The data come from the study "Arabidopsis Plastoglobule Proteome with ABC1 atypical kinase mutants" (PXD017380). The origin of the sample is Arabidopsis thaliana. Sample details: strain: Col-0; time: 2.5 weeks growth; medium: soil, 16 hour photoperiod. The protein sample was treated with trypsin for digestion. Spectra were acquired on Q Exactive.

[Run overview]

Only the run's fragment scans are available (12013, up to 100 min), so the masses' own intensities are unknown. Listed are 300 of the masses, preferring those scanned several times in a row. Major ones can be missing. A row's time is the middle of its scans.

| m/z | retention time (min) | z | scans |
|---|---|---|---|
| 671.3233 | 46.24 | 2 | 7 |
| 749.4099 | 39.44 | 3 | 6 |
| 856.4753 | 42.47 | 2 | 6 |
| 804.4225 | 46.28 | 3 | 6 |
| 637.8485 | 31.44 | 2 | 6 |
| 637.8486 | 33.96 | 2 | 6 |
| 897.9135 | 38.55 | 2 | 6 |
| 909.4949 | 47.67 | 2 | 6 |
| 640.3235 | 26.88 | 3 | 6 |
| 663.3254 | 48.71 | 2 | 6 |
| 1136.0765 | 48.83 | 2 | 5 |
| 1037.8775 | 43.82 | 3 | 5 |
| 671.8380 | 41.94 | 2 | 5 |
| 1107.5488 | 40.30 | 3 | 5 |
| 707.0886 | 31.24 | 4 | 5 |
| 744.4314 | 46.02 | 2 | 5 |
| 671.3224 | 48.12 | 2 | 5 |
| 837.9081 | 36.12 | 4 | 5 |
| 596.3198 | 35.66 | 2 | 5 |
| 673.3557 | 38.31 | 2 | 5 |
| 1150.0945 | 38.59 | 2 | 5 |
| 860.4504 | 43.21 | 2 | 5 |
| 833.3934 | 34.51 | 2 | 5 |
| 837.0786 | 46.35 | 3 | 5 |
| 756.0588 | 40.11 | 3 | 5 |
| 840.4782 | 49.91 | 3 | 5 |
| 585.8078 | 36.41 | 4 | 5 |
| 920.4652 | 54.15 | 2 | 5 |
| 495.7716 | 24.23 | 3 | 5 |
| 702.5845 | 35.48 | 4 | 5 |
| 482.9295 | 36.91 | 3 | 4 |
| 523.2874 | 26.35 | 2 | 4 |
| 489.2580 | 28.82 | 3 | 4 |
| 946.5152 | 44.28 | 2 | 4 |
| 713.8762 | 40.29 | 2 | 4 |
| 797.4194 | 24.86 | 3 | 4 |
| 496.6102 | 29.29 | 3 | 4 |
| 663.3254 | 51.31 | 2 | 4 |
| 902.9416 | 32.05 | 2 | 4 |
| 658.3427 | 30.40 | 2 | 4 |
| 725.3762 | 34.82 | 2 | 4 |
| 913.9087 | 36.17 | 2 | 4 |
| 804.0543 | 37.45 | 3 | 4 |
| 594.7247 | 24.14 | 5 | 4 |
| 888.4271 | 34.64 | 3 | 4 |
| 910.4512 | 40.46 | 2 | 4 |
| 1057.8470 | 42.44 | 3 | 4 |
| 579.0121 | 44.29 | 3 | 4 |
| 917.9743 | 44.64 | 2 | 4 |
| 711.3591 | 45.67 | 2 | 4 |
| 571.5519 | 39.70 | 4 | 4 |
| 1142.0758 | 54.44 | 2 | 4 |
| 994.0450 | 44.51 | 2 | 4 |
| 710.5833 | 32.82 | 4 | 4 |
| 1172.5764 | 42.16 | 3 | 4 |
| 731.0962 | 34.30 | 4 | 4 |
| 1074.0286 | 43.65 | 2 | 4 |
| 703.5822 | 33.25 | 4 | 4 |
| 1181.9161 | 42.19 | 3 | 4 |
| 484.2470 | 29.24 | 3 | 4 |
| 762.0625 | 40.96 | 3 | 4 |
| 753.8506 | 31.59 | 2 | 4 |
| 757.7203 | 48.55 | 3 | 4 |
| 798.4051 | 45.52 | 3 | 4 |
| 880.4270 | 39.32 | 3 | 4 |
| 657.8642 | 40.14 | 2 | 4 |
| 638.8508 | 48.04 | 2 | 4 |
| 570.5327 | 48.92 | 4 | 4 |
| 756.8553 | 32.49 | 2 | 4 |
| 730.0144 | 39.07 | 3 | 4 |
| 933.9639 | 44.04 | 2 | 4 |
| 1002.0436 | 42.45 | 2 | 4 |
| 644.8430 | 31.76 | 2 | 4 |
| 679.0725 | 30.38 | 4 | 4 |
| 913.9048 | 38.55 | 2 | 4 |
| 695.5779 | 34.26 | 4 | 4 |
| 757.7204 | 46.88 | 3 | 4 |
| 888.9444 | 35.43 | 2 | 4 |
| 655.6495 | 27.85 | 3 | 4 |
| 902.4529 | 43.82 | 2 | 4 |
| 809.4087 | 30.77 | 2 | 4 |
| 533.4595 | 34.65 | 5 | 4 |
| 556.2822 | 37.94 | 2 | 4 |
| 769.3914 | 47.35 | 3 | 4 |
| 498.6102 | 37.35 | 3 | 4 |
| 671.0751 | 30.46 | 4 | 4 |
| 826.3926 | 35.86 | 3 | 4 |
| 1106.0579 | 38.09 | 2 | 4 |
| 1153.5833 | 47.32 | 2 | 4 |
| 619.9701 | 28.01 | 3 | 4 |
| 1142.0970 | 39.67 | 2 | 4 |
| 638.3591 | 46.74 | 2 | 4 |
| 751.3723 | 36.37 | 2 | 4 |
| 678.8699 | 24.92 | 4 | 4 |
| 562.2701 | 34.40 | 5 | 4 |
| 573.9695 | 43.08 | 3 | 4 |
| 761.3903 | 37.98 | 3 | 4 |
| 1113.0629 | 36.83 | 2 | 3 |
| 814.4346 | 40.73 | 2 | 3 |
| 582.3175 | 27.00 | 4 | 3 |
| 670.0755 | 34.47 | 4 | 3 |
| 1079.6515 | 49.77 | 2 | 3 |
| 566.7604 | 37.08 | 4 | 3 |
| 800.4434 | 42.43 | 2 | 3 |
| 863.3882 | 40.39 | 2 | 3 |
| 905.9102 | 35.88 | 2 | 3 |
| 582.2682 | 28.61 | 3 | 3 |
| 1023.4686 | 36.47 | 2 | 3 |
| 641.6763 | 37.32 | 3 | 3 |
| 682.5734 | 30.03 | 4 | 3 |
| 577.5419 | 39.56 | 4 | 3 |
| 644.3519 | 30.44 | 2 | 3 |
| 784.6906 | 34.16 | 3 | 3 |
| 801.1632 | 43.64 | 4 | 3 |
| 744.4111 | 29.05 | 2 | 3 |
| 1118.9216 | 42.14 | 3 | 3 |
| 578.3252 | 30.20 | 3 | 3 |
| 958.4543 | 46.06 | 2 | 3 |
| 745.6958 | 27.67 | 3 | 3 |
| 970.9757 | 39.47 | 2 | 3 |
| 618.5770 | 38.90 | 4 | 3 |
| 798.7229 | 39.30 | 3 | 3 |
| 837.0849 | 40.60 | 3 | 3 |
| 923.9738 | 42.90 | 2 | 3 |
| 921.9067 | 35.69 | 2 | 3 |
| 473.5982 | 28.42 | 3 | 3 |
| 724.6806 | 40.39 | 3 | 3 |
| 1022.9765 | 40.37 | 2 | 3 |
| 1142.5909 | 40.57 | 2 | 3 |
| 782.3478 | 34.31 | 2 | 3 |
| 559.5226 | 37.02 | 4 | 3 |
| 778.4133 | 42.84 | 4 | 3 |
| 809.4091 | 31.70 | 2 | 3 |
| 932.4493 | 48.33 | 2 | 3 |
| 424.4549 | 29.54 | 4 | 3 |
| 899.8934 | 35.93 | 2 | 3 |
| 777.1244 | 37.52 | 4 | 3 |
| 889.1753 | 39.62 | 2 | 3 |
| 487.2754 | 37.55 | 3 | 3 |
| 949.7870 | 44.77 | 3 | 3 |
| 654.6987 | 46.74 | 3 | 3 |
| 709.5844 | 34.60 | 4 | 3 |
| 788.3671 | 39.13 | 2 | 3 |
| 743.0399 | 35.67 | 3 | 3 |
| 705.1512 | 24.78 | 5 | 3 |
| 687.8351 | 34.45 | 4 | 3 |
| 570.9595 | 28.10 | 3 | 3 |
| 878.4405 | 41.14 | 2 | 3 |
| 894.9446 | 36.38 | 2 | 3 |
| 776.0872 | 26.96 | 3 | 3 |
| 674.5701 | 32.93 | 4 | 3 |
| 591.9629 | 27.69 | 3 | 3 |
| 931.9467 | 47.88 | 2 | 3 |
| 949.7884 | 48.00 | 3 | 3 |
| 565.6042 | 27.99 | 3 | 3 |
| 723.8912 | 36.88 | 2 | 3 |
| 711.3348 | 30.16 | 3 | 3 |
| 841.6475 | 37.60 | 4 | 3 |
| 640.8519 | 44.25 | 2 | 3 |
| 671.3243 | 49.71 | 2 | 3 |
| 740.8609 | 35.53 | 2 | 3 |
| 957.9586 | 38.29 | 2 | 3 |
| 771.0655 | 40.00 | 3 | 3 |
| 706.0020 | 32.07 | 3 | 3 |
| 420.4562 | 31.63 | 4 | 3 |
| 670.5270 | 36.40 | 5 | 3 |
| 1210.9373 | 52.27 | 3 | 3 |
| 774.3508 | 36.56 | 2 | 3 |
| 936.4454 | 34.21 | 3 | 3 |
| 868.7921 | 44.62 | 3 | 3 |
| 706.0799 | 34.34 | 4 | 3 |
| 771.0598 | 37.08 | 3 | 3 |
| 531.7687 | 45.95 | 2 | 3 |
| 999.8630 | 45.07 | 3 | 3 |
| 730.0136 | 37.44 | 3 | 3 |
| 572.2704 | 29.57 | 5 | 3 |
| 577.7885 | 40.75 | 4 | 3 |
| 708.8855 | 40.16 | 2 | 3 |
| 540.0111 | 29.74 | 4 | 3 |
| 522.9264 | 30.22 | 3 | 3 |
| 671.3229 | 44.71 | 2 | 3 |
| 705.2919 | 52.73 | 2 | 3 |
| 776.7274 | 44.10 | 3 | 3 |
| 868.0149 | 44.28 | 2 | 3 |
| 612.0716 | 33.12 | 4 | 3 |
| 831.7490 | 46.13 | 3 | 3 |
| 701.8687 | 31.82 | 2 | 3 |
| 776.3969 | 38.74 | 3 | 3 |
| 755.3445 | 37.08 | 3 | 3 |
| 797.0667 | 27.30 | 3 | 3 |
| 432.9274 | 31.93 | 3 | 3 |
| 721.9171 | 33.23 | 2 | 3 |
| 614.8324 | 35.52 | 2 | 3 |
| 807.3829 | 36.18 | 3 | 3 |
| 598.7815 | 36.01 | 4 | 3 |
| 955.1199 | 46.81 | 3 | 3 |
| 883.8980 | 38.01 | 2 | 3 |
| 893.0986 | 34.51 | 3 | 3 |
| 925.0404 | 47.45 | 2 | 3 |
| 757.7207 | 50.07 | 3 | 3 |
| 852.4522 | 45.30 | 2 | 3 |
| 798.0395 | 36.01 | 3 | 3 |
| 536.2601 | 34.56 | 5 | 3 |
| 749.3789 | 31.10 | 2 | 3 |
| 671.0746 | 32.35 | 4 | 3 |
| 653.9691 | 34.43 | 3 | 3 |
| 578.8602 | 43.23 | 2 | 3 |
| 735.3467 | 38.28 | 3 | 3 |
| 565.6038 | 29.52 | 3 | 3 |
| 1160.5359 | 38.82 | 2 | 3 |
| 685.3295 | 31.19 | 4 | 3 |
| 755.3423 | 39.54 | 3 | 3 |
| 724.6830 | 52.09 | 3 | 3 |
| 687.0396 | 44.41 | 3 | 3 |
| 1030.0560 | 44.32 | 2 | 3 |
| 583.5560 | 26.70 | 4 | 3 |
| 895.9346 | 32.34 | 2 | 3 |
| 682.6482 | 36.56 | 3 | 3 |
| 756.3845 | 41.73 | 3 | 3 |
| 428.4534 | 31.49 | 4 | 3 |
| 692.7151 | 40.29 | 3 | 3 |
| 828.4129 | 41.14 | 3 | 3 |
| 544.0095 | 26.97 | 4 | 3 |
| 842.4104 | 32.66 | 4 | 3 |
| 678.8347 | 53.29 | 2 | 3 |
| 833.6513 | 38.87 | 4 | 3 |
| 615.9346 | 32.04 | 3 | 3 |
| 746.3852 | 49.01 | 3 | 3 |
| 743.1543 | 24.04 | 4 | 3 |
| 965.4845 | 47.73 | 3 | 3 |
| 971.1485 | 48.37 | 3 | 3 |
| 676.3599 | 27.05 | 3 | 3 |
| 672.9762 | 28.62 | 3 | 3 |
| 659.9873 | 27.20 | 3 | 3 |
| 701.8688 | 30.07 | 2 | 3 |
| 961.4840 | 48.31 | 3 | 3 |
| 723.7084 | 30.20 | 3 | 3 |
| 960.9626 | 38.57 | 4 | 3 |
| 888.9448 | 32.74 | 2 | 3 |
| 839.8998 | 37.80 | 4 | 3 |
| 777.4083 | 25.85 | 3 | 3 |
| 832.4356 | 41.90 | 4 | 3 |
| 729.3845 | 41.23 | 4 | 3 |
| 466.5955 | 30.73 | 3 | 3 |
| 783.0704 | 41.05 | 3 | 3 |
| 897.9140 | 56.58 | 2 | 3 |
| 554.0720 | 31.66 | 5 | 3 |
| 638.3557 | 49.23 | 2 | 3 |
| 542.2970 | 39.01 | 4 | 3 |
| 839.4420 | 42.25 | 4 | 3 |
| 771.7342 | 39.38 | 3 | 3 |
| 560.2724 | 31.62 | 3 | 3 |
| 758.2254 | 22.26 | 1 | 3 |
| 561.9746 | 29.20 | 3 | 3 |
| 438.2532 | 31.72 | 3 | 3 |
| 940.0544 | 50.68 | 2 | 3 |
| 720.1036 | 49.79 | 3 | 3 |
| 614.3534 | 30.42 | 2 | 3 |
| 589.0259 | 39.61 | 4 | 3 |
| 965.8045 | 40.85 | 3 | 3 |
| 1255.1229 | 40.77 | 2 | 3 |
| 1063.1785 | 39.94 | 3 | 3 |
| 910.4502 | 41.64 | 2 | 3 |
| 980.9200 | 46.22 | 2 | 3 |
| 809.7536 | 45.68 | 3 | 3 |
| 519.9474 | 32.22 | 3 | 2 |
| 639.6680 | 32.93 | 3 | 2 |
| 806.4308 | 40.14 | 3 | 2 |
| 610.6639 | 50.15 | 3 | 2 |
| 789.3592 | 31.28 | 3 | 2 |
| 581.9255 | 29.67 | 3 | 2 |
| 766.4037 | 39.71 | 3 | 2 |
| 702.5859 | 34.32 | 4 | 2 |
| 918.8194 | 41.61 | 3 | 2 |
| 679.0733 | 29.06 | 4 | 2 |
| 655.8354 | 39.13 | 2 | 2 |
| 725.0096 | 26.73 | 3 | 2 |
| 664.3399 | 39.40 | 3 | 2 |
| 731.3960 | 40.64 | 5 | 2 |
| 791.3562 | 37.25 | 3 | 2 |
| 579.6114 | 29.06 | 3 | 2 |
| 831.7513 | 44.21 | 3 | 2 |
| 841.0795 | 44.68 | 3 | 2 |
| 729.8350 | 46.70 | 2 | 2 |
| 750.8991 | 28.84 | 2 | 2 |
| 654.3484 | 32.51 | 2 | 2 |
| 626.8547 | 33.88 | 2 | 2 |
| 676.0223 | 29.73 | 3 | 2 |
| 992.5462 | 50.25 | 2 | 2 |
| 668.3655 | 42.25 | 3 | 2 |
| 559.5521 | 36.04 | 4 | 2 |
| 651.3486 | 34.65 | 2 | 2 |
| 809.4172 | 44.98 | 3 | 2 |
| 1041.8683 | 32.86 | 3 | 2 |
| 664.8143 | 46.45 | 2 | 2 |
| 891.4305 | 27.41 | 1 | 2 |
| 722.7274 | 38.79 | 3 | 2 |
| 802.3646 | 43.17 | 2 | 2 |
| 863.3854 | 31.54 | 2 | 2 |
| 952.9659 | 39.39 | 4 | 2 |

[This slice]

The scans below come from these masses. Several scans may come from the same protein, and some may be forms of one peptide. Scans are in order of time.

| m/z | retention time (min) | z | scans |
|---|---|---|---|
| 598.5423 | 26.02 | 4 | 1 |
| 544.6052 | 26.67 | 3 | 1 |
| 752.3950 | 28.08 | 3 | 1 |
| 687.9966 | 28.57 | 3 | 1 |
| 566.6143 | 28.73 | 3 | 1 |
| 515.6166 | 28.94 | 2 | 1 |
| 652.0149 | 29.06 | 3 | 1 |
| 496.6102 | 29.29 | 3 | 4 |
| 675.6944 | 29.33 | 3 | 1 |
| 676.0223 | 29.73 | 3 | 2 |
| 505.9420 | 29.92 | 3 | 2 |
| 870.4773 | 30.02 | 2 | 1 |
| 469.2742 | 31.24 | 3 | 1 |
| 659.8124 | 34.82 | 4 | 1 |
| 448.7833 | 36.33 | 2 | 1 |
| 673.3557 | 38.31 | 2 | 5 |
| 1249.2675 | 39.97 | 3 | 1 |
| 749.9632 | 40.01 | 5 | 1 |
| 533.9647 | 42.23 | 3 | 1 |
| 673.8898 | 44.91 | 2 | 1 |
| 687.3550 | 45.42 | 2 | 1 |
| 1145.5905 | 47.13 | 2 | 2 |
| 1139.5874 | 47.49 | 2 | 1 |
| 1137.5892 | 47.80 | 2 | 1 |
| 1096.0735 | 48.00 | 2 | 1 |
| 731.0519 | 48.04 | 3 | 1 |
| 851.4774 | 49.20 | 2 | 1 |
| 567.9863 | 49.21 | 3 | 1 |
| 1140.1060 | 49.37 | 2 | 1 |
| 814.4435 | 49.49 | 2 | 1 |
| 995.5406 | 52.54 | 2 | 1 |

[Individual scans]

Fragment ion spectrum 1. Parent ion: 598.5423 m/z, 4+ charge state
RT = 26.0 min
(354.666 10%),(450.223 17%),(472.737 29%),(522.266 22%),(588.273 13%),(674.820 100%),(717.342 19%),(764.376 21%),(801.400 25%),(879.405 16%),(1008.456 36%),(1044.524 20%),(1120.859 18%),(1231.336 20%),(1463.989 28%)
Peak assignments:
m/z 764.38: y(7)
m/z 879.41: y(8) +D
m/z 1008.46: y(9) +E
m/z 674.82: y(13)²⁺
m/z 450.22: y(13)³⁺
m/z 717.34: b(6)
m/z 472.74: b(8)²⁺ +LN
m/z 522.27: b(9)²⁺ +V
Candidate: LEEAHHLNVPSGVEDSTEKDGK (confidence 0.90)
From: MICOS complex subunit MIC60, mitochondrial (MIC60, Q9ASV5)

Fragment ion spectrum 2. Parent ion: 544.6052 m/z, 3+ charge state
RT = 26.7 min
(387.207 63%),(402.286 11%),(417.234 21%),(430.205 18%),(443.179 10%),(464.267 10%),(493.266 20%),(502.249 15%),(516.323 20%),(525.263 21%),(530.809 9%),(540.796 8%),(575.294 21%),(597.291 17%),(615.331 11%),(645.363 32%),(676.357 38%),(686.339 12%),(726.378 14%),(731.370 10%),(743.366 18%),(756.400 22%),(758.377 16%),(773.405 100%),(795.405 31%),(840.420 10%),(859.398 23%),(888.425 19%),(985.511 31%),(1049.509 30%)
Peak assignments:
m/z 575.29: y(5)
m/z 676.36: y(6) +T
m/z 773.41: y(7) +P
m/z 387.21: y(7)²⁺
m/z 888.43: y(8) +D
m/z 417.23: b(3) +IRM[+15.9949]
m/z 615.33: b(5) +PT
m/z 859.40: b(7) +ED
m/z 430.21: b(7)²⁺
m/z 795.41: b(7)-CH4SO
m/z 443.18: internal PTED
m/z 502.25: internal RM[+15.9949]PT
Candidate: IRM[+15.9949]PTEDPTDEALK (confidence 0.90)
From: Lipoxygenase 2, chloroplastic (LOX2, P38418)

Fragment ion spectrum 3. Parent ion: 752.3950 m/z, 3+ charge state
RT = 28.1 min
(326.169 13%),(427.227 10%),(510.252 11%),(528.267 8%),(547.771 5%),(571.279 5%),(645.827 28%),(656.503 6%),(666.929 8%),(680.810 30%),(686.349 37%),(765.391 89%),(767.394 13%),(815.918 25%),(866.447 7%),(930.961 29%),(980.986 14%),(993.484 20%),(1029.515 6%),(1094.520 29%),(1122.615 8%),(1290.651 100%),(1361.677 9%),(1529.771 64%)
Peak assignments:
m/z 993.48: y(8)
m/z 1094.52: y(9) +T
m/z 547.77: y(9)²⁺
m/z 1290.65: y(11) +PV
m/z 645.83: y(11)²⁺
m/z 1361.68: y(12) +A
m/z 1529.77: y(14) +PA
m/z 765.39: y(14)²⁺
m/z 815.92: y(15)²⁺ +T
m/z 866.45: y(16)²⁺ +T
m/z 930.96: y(17)²⁺ +E
m/z 686.35: y(19)³⁺ +PV
m/z 528.27: internal PVETT
Candidate: VVPVETTPAAPVTTETKEEEK (confidence 0.90)
From: Patellin-2 (PATL2, Q56ZI2)

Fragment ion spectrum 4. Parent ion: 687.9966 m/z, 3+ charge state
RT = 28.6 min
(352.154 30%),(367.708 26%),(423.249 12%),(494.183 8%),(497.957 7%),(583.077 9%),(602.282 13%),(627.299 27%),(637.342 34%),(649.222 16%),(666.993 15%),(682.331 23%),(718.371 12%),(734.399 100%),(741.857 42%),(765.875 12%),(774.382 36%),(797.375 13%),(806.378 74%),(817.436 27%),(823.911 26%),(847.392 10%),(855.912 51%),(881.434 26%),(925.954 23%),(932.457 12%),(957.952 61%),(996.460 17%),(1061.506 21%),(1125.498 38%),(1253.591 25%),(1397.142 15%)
Peak assignments:
m/z 637.34: y(5)
m/z 734.40: y(6) +P
m/z 881.43: y(7) +M[+15.9949]
m/z 996.46: y(8) +D
m/z 1125.50: y(9) +E
m/z 1253.59: y(10) +K
m/z 627.30: y(10)²⁺
m/z 741.86: y(12)²⁺ +TQ
m/z 806.38: y(13)²⁺ +E
m/z 855.91: y(14)²⁺ +V
m/z 957.95: y(16)²⁺ +GF
m/z 817.44: y(7)-CH4SO
m/z 932.46: y(8)-CH4SO
m/z 1061.51: y(9)-CH4SO
m/z 774.38: y(13)-CH4SO²⁺
m/z 797.38: y(13)-H2O²⁺
m/z 823.91: y(14)-CH4SO²⁺
m/z 847.39: y(14)-NH3²⁺
m/z 925.95: y(16)-CH4SO²⁺
Candidate: FGFVETQKEDM[+15.9949]PPEHVR (confidence 0.99)
From: Pre-mRNA-processing-splicing factor 8A (PRP8A, Q9SSD2) (or a close relative)

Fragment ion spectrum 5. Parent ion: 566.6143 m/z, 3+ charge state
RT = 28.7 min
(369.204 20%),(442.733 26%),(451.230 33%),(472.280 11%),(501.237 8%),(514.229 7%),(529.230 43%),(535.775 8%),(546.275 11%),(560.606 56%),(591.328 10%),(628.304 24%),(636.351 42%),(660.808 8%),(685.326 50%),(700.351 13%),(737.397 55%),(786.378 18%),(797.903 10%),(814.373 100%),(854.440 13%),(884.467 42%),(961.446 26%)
Peak assignments:
m/z 451.23: y(3) +FER
m/z 636.35: y(4) +K[+57.0215]
m/z 737.40: y(5) +T
m/z 369.20: y(5)²⁺
m/z 884.47: y(6) +F
m/z 442.73: y(6)²⁺
m/z 535.78: y(8)²⁺ +GE
m/z 529.23: b(4)
m/z 628.30: b(5) +V
m/z 685.33: b(6) +G
m/z 814.37: b(7) +E
m/z 961.45: b(8) +F
m/z 786.38: a(7)
m/z 560.61: precursor-H2O³⁺
Candidate: NREEVGEFTK[+57.0215]FER (confidence 0.75)
From: Lipoxygenase 2, chloroplastic (LOX2, P38418), if the peptide is right

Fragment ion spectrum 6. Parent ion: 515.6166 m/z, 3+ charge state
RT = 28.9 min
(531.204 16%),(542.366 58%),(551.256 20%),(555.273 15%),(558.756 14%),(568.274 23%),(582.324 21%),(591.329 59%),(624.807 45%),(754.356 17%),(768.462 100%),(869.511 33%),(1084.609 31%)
Peak assignments:
m/z 542.37: y(4)
m/z 768.46: y(6) +PE
m/z 869.51: y(7) +T
m/z 1084.61: y(9) +SQ
m/z 591.33: y(10)²⁺ +P
m/z 582.32: y(10)-H2O²⁺
Candidate: SYLPSQTPEPLK[+57.0215]K (confidence 0.35)
From: Lipoxygenase 2, chloroplastic (LOX2, P38418), if the peptide is right

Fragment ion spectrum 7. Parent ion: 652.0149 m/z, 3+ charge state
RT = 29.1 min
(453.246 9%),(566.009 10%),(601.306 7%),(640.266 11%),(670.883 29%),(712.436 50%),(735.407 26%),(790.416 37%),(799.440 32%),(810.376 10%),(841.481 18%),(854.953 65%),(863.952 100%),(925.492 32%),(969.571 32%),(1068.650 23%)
Peak assignments:
m/z 712.44: y(6)
m/z 841.48: y(7) +E
m/z 969.57: y(8) +K
m/z 1068.65: y(9) +V
m/z 670.88: y(12)²⁺ +GNT
m/z 735.41: y(13)²⁺ +E
m/z 799.44: y(14)²⁺ +Q
m/z 863.95: y(15)²⁺ +E
m/z 790.42: y(14)-H2O²⁺
m/z 854.95: y(15)-H2O²⁺
m/z 453.25: internal PIQN
Candidate: NIEQEGNTVKEPIQNIK (confidence 0.99)
From: Lipoxygenase 2, chloroplastic (LOX2, P38418)

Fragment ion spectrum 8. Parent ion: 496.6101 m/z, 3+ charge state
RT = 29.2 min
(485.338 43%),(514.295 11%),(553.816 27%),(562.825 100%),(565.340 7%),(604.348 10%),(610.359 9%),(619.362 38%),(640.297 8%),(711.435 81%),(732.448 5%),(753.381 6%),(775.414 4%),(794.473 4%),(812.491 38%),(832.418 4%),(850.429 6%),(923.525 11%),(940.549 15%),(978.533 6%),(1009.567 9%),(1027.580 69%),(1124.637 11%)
Peak assignments:
m/z 711.44: y(6)
m/z 812.49: y(7) +T
m/z 940.55: y(8) +Q
m/z 1027.58: y(9) +S
m/z 514.30: y(9)²⁺
m/z 1124.64: y(10) +P
m/z 562.83: y(10)²⁺
m/z 619.36: y(11)²⁺ +L
m/z 794.47: y(7)-H2O
m/z 923.53: y(8)-NH3
m/z 1009.57: y(9)-H2O
m/z 553.82: y(10)-H2O²⁺
m/z 610.36: y(11)-H2O²⁺
m/z 565.34: internal PEPLK
m/z 640.30: internal PSQTPE
Candidate: SYLPSQTPEPLKK (confidence 0.99)
From: Lipoxygenase 2, chloroplastic (LOX2, P38418)

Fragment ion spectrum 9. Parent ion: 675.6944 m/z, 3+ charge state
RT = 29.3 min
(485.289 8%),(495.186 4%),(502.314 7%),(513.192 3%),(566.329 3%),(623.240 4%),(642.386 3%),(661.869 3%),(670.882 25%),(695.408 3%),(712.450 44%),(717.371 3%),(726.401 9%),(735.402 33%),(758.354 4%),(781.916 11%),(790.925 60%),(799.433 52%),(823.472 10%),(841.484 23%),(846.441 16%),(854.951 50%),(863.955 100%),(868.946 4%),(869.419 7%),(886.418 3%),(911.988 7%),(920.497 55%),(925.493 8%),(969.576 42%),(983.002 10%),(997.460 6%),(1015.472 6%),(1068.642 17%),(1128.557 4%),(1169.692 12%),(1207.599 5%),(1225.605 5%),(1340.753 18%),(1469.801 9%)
Against scan 7, the neutral mass is about 71.04 Da heavier. The peaks in common include that scan's y(7), y(8), y(9), y(12)²⁺, y(13)²⁺, y(14)²⁺ and y(15)²⁺.
Peak assignments:
m/z 841.48: y(7)
m/z 969.58: y(8) +K
m/z 485.29: y(8)²⁺
m/z 1068.64: y(9) +V
m/z 1169.69: y(10) +T
m/z 1340.75: y(12) +GN
m/z 670.88: y(12)²⁺
m/z 1469.80: y(13) +E
m/z 735.40: y(13)²⁺
m/z 799.43: y(14)²⁺ +Q
m/z 863.96: y(15)²⁺ +E
m/z 920.50: y(16)²⁺ +I
m/z 695.41: y(6)-NH3
m/z 823.47: y(7)-H2O
m/z 726.40: y(13)-H2O²⁺
m/z 790.93: y(14)-NH3²⁺
m/z 854.95: y(15)-H2O²⁺
m/z 911.99: y(16)-NH3²⁺
m/z 566.33: internal PIQNI
Candidate: ANIEQEGNTVKEPIQNIK (confidence 0.99)
From: Lipoxygenase 2, chloroplastic (LOX2, P38418)

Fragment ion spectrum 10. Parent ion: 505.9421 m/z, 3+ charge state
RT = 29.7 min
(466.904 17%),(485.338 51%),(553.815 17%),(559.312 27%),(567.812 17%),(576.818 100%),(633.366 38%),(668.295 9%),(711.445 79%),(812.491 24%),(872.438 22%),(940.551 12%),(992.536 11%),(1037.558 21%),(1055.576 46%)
Compared with scan 8, the neutral mass is about 28.00 Da heavier. Shared peaks include that scan's y(6), y(7) and y(8). Moved by the same mass, divided by the ion's charge: that scan's y(9) to 1055.58, y(10)²⁺ to 576.82, y(11)²⁺ to 633.37.
Peak assignments:
m/z 711.45: y(6)
m/z 812.49: y(7) +T
m/z 940.55: y(8) +Q
m/z 1055.58: y(9) +S[+27.9949]
m/z 576.82: y(10)²⁺ +P
m/z 633.37: y(11)²⁺ +L
m/z 1037.56: y(9)-H2O
m/z 567.81: y(10)-H2O²⁺
m/z 668.30: internal PS[+27.9949]QTPE
Candidate: SYLPS[+27.9949]QTPEPLKK (confidence 0.90)
From: Lipoxygenase 2, chloroplastic (LOX2, P38418)

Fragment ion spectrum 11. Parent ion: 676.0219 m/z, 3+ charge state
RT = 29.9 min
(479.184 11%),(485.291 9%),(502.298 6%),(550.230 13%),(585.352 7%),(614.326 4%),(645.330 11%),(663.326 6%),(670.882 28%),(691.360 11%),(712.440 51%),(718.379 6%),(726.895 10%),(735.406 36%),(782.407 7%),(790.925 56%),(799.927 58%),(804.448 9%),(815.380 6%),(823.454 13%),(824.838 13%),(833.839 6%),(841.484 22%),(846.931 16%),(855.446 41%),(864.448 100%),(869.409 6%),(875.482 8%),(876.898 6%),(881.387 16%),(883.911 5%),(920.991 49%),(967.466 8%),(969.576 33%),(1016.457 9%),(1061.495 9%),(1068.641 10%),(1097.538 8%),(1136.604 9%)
Relative to scan 9, the neutral mass is about 0.98 Da heavier. Recurring here: that scan's y(7), y(8), y(8)²⁺, y(9), y(12)²⁺ and y(13)²⁺. Moved by the same mass, divided by the ion's charge: scan 9's y(14)²⁺ to 799.93, y(15)²⁺ to 864.45, y(16)²⁺ to 920.99.
Peak assignments:
m/z 502.30: y(4)
m/z 712.44: y(6) +PI
m/z 841.48: y(7) +E
m/z 969.58: y(8) +K
m/z 485.29: y(8)²⁺
m/z 1068.64: y(9) +V
m/z 585.35: y(10)²⁺ +T
m/z 670.88: y(12)²⁺ +GN
m/z 735.41: y(13)²⁺ +E
m/z 799.93: y(14)²⁺ +Q[+0.9840]
m/z 864.45: y(15)²⁺ +E
m/z 920.99: y(16)²⁺ +I
m/z 614.33: y(16)³⁺
m/z 726.90: y(13)-NH3²⁺
m/z 790.93: y(14)-H2O²⁺
m/z 855.45: y(15)-H2O²⁺
Candidate: ANIEQ[+0.9840]EGNTVKEPIQNIK (confidence 0.98)
From: Lipoxygenase 2, chloroplastic (LOX2, P38418)

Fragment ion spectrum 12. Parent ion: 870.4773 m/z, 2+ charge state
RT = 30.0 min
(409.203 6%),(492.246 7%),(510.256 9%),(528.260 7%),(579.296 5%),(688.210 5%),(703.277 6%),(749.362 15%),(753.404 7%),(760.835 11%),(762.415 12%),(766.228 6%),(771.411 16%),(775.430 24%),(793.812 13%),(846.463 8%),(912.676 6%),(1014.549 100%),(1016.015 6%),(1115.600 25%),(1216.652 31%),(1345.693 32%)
Relative to scan 3, this peptide measures about 515.22 Da lighter. Shifted by that mass: scan 3's y(9) to 579.30 (y(5) here), y(11) to 775.43 (y(7) here), y(12) to 846.46 (y(8) here), y(14) to 1014.55 (y(10) here).
Peak assignments:
m/z 579.30: y(5)
m/z 775.43: y(7) +PV
m/z 846.46: y(8) +A
m/z 1014.55: y(10) +PA
m/z 1115.60: y(11) +T
m/z 1216.65: y(12) +T
m/z 1345.69: y(13) +E
m/z 771.41: y(15)²⁺ +PV
m/z 762.42: y(15)-H2O²⁺
Candidate: VVPVETTPAAPVTTETK (confidence 0.99)
From: Patellin-2 (PATL2, Q56ZI2)

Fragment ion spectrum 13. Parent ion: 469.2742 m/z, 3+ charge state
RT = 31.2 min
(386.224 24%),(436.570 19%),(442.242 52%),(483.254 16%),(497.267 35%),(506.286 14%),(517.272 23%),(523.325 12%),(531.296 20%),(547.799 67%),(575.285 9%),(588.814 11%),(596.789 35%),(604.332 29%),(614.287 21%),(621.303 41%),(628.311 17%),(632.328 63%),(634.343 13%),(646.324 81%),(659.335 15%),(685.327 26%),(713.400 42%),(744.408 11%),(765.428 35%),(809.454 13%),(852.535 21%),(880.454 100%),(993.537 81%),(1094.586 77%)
Peak assignments:
m/z 523.33: y(4)
m/z 765.43: y(6) +NQ
m/z 880.45: y(7) +D
m/z 993.54: y(8) +I
m/z 497.27: y(8)²⁺
m/z 1094.59: y(9) +T
m/z 547.80: y(9)²⁺
m/z 604.33: y(10)²⁺ +I
Candidate: VVITIDNQTFKK (confidence 0.99)
From: Patellin-2 (PATL2, Q56ZI2)

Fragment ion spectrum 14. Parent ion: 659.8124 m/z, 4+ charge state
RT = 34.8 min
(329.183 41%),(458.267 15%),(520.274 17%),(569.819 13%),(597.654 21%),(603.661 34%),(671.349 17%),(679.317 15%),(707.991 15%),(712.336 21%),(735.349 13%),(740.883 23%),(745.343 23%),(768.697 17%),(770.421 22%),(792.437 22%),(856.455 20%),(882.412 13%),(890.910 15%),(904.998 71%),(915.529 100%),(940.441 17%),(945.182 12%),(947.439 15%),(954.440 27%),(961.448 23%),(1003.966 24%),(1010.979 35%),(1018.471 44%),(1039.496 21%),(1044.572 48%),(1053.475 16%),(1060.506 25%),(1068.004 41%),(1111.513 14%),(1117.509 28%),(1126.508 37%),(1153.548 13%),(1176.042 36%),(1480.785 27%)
Peak assignments: -
Candidate: unassigned

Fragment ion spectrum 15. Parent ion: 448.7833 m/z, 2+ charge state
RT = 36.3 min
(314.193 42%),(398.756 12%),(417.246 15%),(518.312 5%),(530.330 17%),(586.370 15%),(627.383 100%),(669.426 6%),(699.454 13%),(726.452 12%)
Peak assignments:
m/z 417.25: y(3) +LER
m/z 530.33: y(4) +L
m/z 627.38: y(5) +P
m/z 314.19: y(5)²⁺
m/z 726.45: y(6) +V
Candidate: GIVPLLER (confidence 0.99)
From: Pre-mRNA-processing-splicing factor 8A (PRP8A, Q9SSD2) (or a close relative)

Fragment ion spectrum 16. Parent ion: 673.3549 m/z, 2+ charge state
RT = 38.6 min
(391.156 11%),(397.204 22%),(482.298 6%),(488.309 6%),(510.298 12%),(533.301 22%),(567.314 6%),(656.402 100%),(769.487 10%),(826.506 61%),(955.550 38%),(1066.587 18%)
Peak assignments:
m/z 488.31: y(4)
m/z 656.40: y(6) +PA
m/z 769.49: y(7) +L
m/z 826.51: y(8) +G
m/z 955.55: y(9) +E
m/z 1066.59: y(10)-NH3
m/z 533.30: y(10)-H2O²⁺
m/z 510.30: internal PADLI
Candidate: FDQEGLPADLIK (confidence 0.90)
From: Lipoxygenase 2, chloroplastic (LOX2, P38418)

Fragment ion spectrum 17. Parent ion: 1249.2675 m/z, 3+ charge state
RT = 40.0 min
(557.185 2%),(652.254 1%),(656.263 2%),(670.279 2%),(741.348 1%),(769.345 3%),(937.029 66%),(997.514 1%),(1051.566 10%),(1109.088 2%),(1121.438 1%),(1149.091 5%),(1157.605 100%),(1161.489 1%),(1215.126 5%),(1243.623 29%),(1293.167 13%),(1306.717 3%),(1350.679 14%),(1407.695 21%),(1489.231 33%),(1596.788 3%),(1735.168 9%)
Peak assignments:
m/z 997.51: y(9)
m/z 1306.72: y(12) +PVI
m/z 937.03: y(17)²⁺
m/z 1051.57: y(19)²⁺ +ND
m/z 1109.09: y(20)²⁺ +D
m/z 1157.61: y(21)²⁺ +P
m/z 1215.13: y(22)²⁺ +D
m/z 1243.62: y(23)²⁺ +G
m/z 1293.17: y(24)²⁺ +V
m/z 1350.68: y(25)²⁺ +D
m/z 1407.70: y(26)²⁺ +N
m/z 1489.23: y(27)²⁺ +Y
m/z 670.28: b(5)
m/z 769.35: b(6) +V
m/z 1161.49: b(9) +YND
m/z 1149.09: y(21)-NH3²⁺
m/z 652.25: b(5)-H2O
m/z 741.35: a(6)
Candidate: IYDYDVYNDVGDPDNDPELARPVIGGLTHPYPR (confidence 0.90)
From: Lipoxygenase 2, chloroplastic (LOX2, P38418)

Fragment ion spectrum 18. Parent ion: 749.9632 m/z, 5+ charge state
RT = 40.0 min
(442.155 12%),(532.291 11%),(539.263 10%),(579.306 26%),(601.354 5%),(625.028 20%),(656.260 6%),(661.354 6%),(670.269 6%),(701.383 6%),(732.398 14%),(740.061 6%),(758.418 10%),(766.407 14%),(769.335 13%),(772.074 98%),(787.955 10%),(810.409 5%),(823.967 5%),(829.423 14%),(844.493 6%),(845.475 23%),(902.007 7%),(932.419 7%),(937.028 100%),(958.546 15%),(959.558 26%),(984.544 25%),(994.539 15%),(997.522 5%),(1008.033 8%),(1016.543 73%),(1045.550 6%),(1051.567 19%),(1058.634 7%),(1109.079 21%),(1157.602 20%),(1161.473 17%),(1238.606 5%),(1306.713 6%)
The same neutral mass as scan 17, in a different charge state and at about the same time. Recurring here: scan 17's b(6), b(9), y(9), y(12), y(17)²⁺, y(19)²⁺, y(20)²⁺ and y(21)²⁺.
Peak assignments:
m/z 532.29: y(4)
m/z 997.52: y(9)
m/z 1306.71: y(12) +PVI
m/z 823.97: y(15)²⁺ +LAR
m/z 937.03: y(17)²⁺ +PE
m/z 625.03: y(17)³⁺
m/z 994.54: y(18)²⁺ +D
m/z 1051.57: y(19)²⁺ +N
m/z 701.38: y(19)³⁺
m/z 1109.08: y(20)²⁺ +D
m/z 1157.60: y(21)²⁺ +P
m/z 772.07: y(21)³⁺
m/z 810.41: y(22)³⁺ +D
m/z 829.42: y(23)³⁺ +G
m/z 670.27: b(5)
m/z 769.34: b(6) +V
m/z 932.42: b(7) +Y
m/z 1161.47: b(9) +ND
m/z 758.42: y(14)-H2O²⁺
m/z 442.16: internal DPDN
Candidate: IYDYDVYNDVGDPDNDPELARPVIGGLTHPYPR (confidence 0.90)
From: Lipoxygenase 2, chloroplastic (LOX2, P38418)

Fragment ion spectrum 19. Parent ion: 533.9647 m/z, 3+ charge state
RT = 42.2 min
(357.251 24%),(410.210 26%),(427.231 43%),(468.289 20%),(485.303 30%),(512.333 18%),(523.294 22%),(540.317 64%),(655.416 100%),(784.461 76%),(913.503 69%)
Peak assignments:
m/z 357.25: y(3) +LPK
m/z 655.42: y(6) +GIQ
m/z 784.46: y(7) +E
m/z 913.50: y(8) +E
m/z 427.23: b(4)
m/z 540.32: b(5) +L
m/z 523.29: b(5)-NH3
Candidate: AIQNLFEEGIQLPK (confidence 0.99)
From: Lipoxygenase 2, chloroplastic (LOX2, P38418)

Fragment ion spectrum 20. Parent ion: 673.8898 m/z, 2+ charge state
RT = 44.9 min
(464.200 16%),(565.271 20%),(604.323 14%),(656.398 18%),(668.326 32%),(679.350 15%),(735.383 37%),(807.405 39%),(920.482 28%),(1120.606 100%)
Peak assignments:
m/z 679.35: y(5)
m/z 807.41: y(6) +Q
m/z 920.48: y(7) +I
m/z 1120.61: y(9) +SL
Candidate: LLSLIQDELFR (confidence 0.90)
From: ARF guanine-nucleotide exchange factor GNOM (GN, Q42510)

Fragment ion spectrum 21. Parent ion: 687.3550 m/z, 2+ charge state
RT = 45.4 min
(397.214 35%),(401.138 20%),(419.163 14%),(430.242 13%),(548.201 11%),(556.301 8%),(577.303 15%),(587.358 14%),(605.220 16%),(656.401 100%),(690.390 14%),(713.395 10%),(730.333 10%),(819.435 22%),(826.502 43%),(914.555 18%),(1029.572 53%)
Peak assignments:
m/z 656.40: y(6)
m/z 826.50: y(8) +GL
m/z 419.16: b(3) +[+27.9949]-FDQ
m/z 548.20: b(4) +E
m/z 605.22: b(5) +G
m/z 401.14: b(3)-H2O
Candidate: [+27.9949]-FDQEGLPADLIK (confidence 0.35)
From: Lipoxygenase 2, chloroplastic (LOX2, P38418), if the peptide is right

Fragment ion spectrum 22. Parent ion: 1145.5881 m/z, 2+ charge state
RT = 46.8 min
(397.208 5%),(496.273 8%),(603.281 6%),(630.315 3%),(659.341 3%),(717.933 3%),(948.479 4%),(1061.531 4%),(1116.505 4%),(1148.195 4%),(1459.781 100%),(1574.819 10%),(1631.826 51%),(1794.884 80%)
Peak assignments:
m/z 948.48: y(7)
m/z 1459.78: y(12)
m/z 1574.82: y(13) +D
m/z 1631.83: y(14) +G
m/z 1794.88: y(15) +Y
m/z 397.21: b(4)
m/z 496.27: b(5) +V
m/z 659.34: b(6) +Y
m/z 603.28: internal PAVYGD
Candidate: LDPAVYGDPTSLITW[+15.9949]EIVER (confidence 0.35)
From: Lipoxygenase 2, chloroplastic (LOX2, P38418), if the peptide is right

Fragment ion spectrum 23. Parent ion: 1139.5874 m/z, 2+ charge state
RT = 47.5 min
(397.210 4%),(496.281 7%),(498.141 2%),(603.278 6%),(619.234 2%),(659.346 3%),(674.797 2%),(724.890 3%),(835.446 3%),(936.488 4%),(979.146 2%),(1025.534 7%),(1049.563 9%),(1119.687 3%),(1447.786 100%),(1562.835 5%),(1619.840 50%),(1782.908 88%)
Peak assignments:
m/z 835.45: y(6)
m/z 936.49: y(7) +T
m/z 1049.56: y(8) +I
m/z 1447.79: y(12)
m/z 1562.84: y(13) +D
m/z 1619.84: y(14) +G
m/z 1782.91: y(15) +Y
m/z 1025.53: y(18)²⁺ +PAV
m/z 397.21: b(4)
m/z 496.28: b(5) +V
m/z 659.35: b(6) +Y
m/z 603.28: internal PAVYGD
Candidate: LDPAVYGDPTSLITW[+3.9949]EIVER (confidence 0.35)
From: Lipoxygenase 2, chloroplastic (LOX2, P38418), if the peptide is right

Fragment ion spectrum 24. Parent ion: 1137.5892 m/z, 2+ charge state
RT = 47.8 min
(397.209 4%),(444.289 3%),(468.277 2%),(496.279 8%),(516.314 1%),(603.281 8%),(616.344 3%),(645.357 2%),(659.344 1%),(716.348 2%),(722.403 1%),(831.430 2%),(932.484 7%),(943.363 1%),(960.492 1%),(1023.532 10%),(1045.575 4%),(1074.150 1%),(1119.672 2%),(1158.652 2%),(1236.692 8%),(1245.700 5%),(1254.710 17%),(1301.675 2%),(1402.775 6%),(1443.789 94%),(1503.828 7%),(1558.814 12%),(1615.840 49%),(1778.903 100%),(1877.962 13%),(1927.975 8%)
Peak assignments:
m/z 516.31: y(4)
m/z 645.36: y(5) +E
m/z 831.43: y(6) +W
m/z 932.48: y(7) +T
m/z 1045.58: y(8) +I
m/z 1158.65: y(9) +L
m/z 1245.70: y(10) +S
m/z 1443.79: y(12) +PT
m/z 722.40: y(12)²⁺
m/z 1558.81: y(13) +D
m/z 1615.84: y(14) +G
m/z 1778.90: y(15) +Y
m/z 1877.96: y(16) +V
m/z 1023.53: y(18)²⁺ +PA
m/z 397.21: b(4)
m/z 496.28: b(5) +V
m/z 659.34: b(6) +Y
m/z 603.28: internal PAVYGD
Candidate: LDPAVYGDPTSLITWEIVER (confidence 0.99)
From: Lipoxygenase 2, chloroplastic (LOX2, P38418)

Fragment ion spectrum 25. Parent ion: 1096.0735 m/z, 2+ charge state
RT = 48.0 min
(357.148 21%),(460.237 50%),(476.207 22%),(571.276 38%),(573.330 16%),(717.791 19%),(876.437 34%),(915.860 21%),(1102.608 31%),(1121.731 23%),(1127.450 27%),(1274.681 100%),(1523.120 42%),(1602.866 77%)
Peak assignments:
m/z 460.24: y(4)
m/z 573.33: y(5) +L
m/z 876.44: y(8) +TSD
m/z 1102.61: y(10) +LL
m/z 1274.68: y(12) +TA
m/z 1602.87: y(15) +SQL
m/z 476.21: b(5)
m/z 357.15: b(4)-H2O
m/z 571.28: b(6)-H2O
Candidate: SDTATISQLTALLTSDLPESK (confidence 0.90)
From: Protein CELLULOSE SYNTHASE INTERACTIVE 1 (CSI1, F4IIM1)

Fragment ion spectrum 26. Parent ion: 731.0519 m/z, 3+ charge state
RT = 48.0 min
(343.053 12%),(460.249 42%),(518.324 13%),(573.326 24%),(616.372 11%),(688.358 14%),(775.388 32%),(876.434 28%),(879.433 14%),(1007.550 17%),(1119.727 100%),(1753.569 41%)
Same neutral mass as scan 25, at another charge and at about the same time. Recurring here: scan 25's y(4), y(5) and y(8).
Peak assignments:
m/z 460.25: y(4)
m/z 573.33: y(5) +L
m/z 688.36: y(6) +D
m/z 775.39: y(7) +S
m/z 876.43: y(8) +T
Candidate: SDTATISQLTALLTSDLPESK (confidence 0.90)
From: Protein CELLULOSE SYNTHASE INTERACTIVE 1 (CSI1, F4IIM1)

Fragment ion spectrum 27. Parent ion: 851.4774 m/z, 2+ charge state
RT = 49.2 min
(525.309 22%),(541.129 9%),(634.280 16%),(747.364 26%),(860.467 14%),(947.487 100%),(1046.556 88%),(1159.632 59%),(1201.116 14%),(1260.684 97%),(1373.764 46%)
Peak assignments:
m/z 634.28: y(6)
m/z 747.36: y(7) +L
m/z 947.49: y(9) +SL
m/z 1046.56: y(10) +V
m/z 1159.63: y(11) +L
m/z 1260.68: y(12) +T
m/z 1373.76: y(13) +L
m/z 525.31: b(6)-H2O
Candidate: AGTVLTLVSLLESADGR (confidence 0.90)
From: Protein CELLULOSE SYNTHASE INTERACTIVE 1 (CSI1, F4IIM1)

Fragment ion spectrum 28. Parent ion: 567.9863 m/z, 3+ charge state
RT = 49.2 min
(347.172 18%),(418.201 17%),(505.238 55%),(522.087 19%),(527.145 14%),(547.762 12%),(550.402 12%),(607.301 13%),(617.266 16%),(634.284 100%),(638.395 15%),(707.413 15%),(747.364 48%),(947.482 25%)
The same neutral mass as scan 27, at another charge and at about the same time. Recurring here: scan 27's y(6), y(7) and y(9).
Peak assignments:
m/z 347.17: y(3) +DGR
m/z 418.20: y(4) +A
m/z 505.24: y(5) +S
m/z 634.28: y(6) +E
m/z 747.36: y(7) +L
m/z 947.48: y(9) +SL
m/z 638.40: b(7)-H2O
Candidate: AGTVLTLVSLLESADGR (confidence 0.90)
From: Protein CELLULOSE SYNTHASE INTERACTIVE 1 (CSI1, F4IIM1)

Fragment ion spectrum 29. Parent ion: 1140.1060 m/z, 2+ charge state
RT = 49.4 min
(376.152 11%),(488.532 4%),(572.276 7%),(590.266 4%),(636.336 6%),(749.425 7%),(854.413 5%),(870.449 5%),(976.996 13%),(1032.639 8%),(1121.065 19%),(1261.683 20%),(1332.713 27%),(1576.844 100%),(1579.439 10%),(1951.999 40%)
Peak assignments:
m/z 636.34: y(5)
m/z 749.43: y(6) +L
m/z 1261.68: y(11)
m/z 1332.71: y(12) +A
m/z 1576.84: y(14) +PF
m/z 870.45: y(15)²⁺ +Y
m/z 1952.00: y(17) +PD
m/z 376.15: internal PDY
Candidate: LTIPDYPFANDGLILW[+3.9949]DAIK (confidence 0.35)
From: Lipoxygenase 2, chloroplastic (LOX2, P38418), if the peptide is right

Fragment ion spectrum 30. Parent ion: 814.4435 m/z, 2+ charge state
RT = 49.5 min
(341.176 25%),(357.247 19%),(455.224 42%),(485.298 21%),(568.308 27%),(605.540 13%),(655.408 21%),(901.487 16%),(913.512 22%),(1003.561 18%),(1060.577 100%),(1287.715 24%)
Peak assignments:
m/z 357.25: y(3) +LPK
m/z 655.41: y(6) +GIQ
m/z 913.51: y(8) +EE
m/z 1060.58: y(9) +F
m/z 1287.72: y(11) +NL
m/z 341.18: b(3) +[+27.9949]-AIQ
m/z 455.22: b(4) +N
m/z 568.31: b(5) +L
Candidate: [+27.9949]-AIQNLFEEGIQLPK (confidence 0.40)
From: Lipoxygenase 2, chloroplastic (LOX2, P38418), if the peptide is right

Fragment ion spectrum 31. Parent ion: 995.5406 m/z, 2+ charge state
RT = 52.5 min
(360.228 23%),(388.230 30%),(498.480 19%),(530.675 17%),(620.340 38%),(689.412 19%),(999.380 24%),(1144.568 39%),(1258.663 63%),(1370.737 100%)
Peak assignments:
m/z 360.23: y(3) +VNK
m/z 620.34: y(5) +PY
m/z 1144.57: b(9)
m/z 1370.74: b(11) +LL
Candidate: [+27.9949]-LFVLDYHDLLLPYVNK (confidence 0.35)
From: Lipoxygenase 2, chloroplastic (LOX2, P38418), if the peptide is right

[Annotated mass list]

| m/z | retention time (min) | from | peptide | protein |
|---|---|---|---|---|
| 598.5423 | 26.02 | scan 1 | LEEAHHLNVPSGVEDSTEKDGK | MIC60 |
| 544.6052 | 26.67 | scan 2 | IRM[+15.9949]PTEDPTDEALK | LOX2 |
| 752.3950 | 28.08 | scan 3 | VVPVETTPAAPVTTETKEEEK | PATL2 |
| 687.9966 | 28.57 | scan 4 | FGFVETQKEDM[+15.9949]PPEHVR | PRP8A (or a close relative) |
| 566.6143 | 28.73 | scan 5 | NREEVGEFTK[+57.0215]FER (uncertain) | LOX2, if the peptide is right |
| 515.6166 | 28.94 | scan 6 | SYLPSQTPEPLK[+57.0215]K (only a guess) | LOX2, if the peptide is right |
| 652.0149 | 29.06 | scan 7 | NIEQEGNTVKEPIQNIK | LOX2 |
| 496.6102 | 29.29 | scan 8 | SYLPSQTPEPLKK | LOX2 |
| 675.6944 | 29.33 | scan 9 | ANIEQEGNTVKEPIQNIK | LOX2 |
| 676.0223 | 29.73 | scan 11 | ANIEQ[+0.9840]EGNTVKEPIQNIK | LOX2 |
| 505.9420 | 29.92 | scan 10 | SYLPS[+27.9949]QTPEPLKK | LOX2 |
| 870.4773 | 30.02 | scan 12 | VVPVETTPAAPVTTETK | PATL2 |
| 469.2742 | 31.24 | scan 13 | VVITIDNQTFKK | PATL2 |
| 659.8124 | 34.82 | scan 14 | not assigned | - |
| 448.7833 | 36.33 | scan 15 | GIVPLLER | PRP8A (or a close relative) |
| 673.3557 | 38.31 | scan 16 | FDQEGLPADLIK | LOX2 |
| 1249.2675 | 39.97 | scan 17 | IYDYDVYNDVGDPDNDPELARPVIGGLTHPYPR | LOX2 |
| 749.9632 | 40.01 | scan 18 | IYDYDVYNDVGDPDNDPELARPVIGGLTHPYPR | LOX2 |
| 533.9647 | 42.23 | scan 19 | AIQNLFEEGIQLPK | LOX2 |
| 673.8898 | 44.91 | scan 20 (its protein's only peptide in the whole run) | LLSLIQDELFR | GN (rests on one peptide) |
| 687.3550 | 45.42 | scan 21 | [+27.9949]-FDQEGLPADLIK (only a guess) | LOX2, if the peptide is right |
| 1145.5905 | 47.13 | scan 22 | LDPAVYGDPTSLITW[+15.9949]EIVER (only a guess) | LOX2, if the peptide is right |
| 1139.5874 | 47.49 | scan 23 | LDPAVYGDPTSLITW[+3.9949]EIVER (only a guess) | LOX2, if the peptide is right |
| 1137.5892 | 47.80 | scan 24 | LDPAVYGDPTSLITWEIVER | LOX2 |
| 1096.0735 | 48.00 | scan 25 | SDTATISQLTALLTSDLPESK | CSI1 |
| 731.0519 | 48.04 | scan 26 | SDTATISQLTALLTSDLPESK | CSI1 |
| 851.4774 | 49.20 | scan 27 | AGTVLTLVSLLESADGR | CSI1 |
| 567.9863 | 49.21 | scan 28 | AGTVLTLVSLLESADGR | CSI1 |
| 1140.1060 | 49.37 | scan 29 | LTIPDYPFANDGLILW[+3.9949]DAIK (only a guess) | LOX2, if the peptide is right |
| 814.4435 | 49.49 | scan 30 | [+27.9949]-AIQNLFEEGIQLPK (only a guess) | LOX2, if the peptide is right |
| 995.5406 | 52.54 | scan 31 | [+27.9949]-LFVLDYHDLLLPYVNK (only a guess) | LOX2, if the peptide is right |

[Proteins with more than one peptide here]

- Scans 2, 7, 8, 9, 10, 11, 16, 17, 18, 19 and 24: 8 peptides of Lipoxygenase 2, chloroplastic (LOX2, P38418). These scans cover residues 57-74, 202-214, 240-272, 343-356, 425-444, 632-643 and 769-782 of its 896 residues. Scans 5, 6, 21, 22, 23, 29, 30 and 31 may belong here too.
- Scans 3, 12 and 13: 3 peptides of Patellin-2 (PATL2, Q56ZI2). These scans cover residues 230-250 and 661-672 of its 683 residues.
- Scans 4 and 15: 2 peptides of Pre-mRNA-processing-splicing factor 8A (PRP8A, Q9SSD2). These scans cover residues 75-91 and 666-673 of its 2359 residues. Each could also come from a close relative.
- Scans 25, 26, 27 and 28: 2 peptides of Protein CELLULOSE SYNTHASE INTERACTIVE 1 (CSI1, F4IIM1). These scans cover residues 608-628 and 826-842 of its 2150 residues.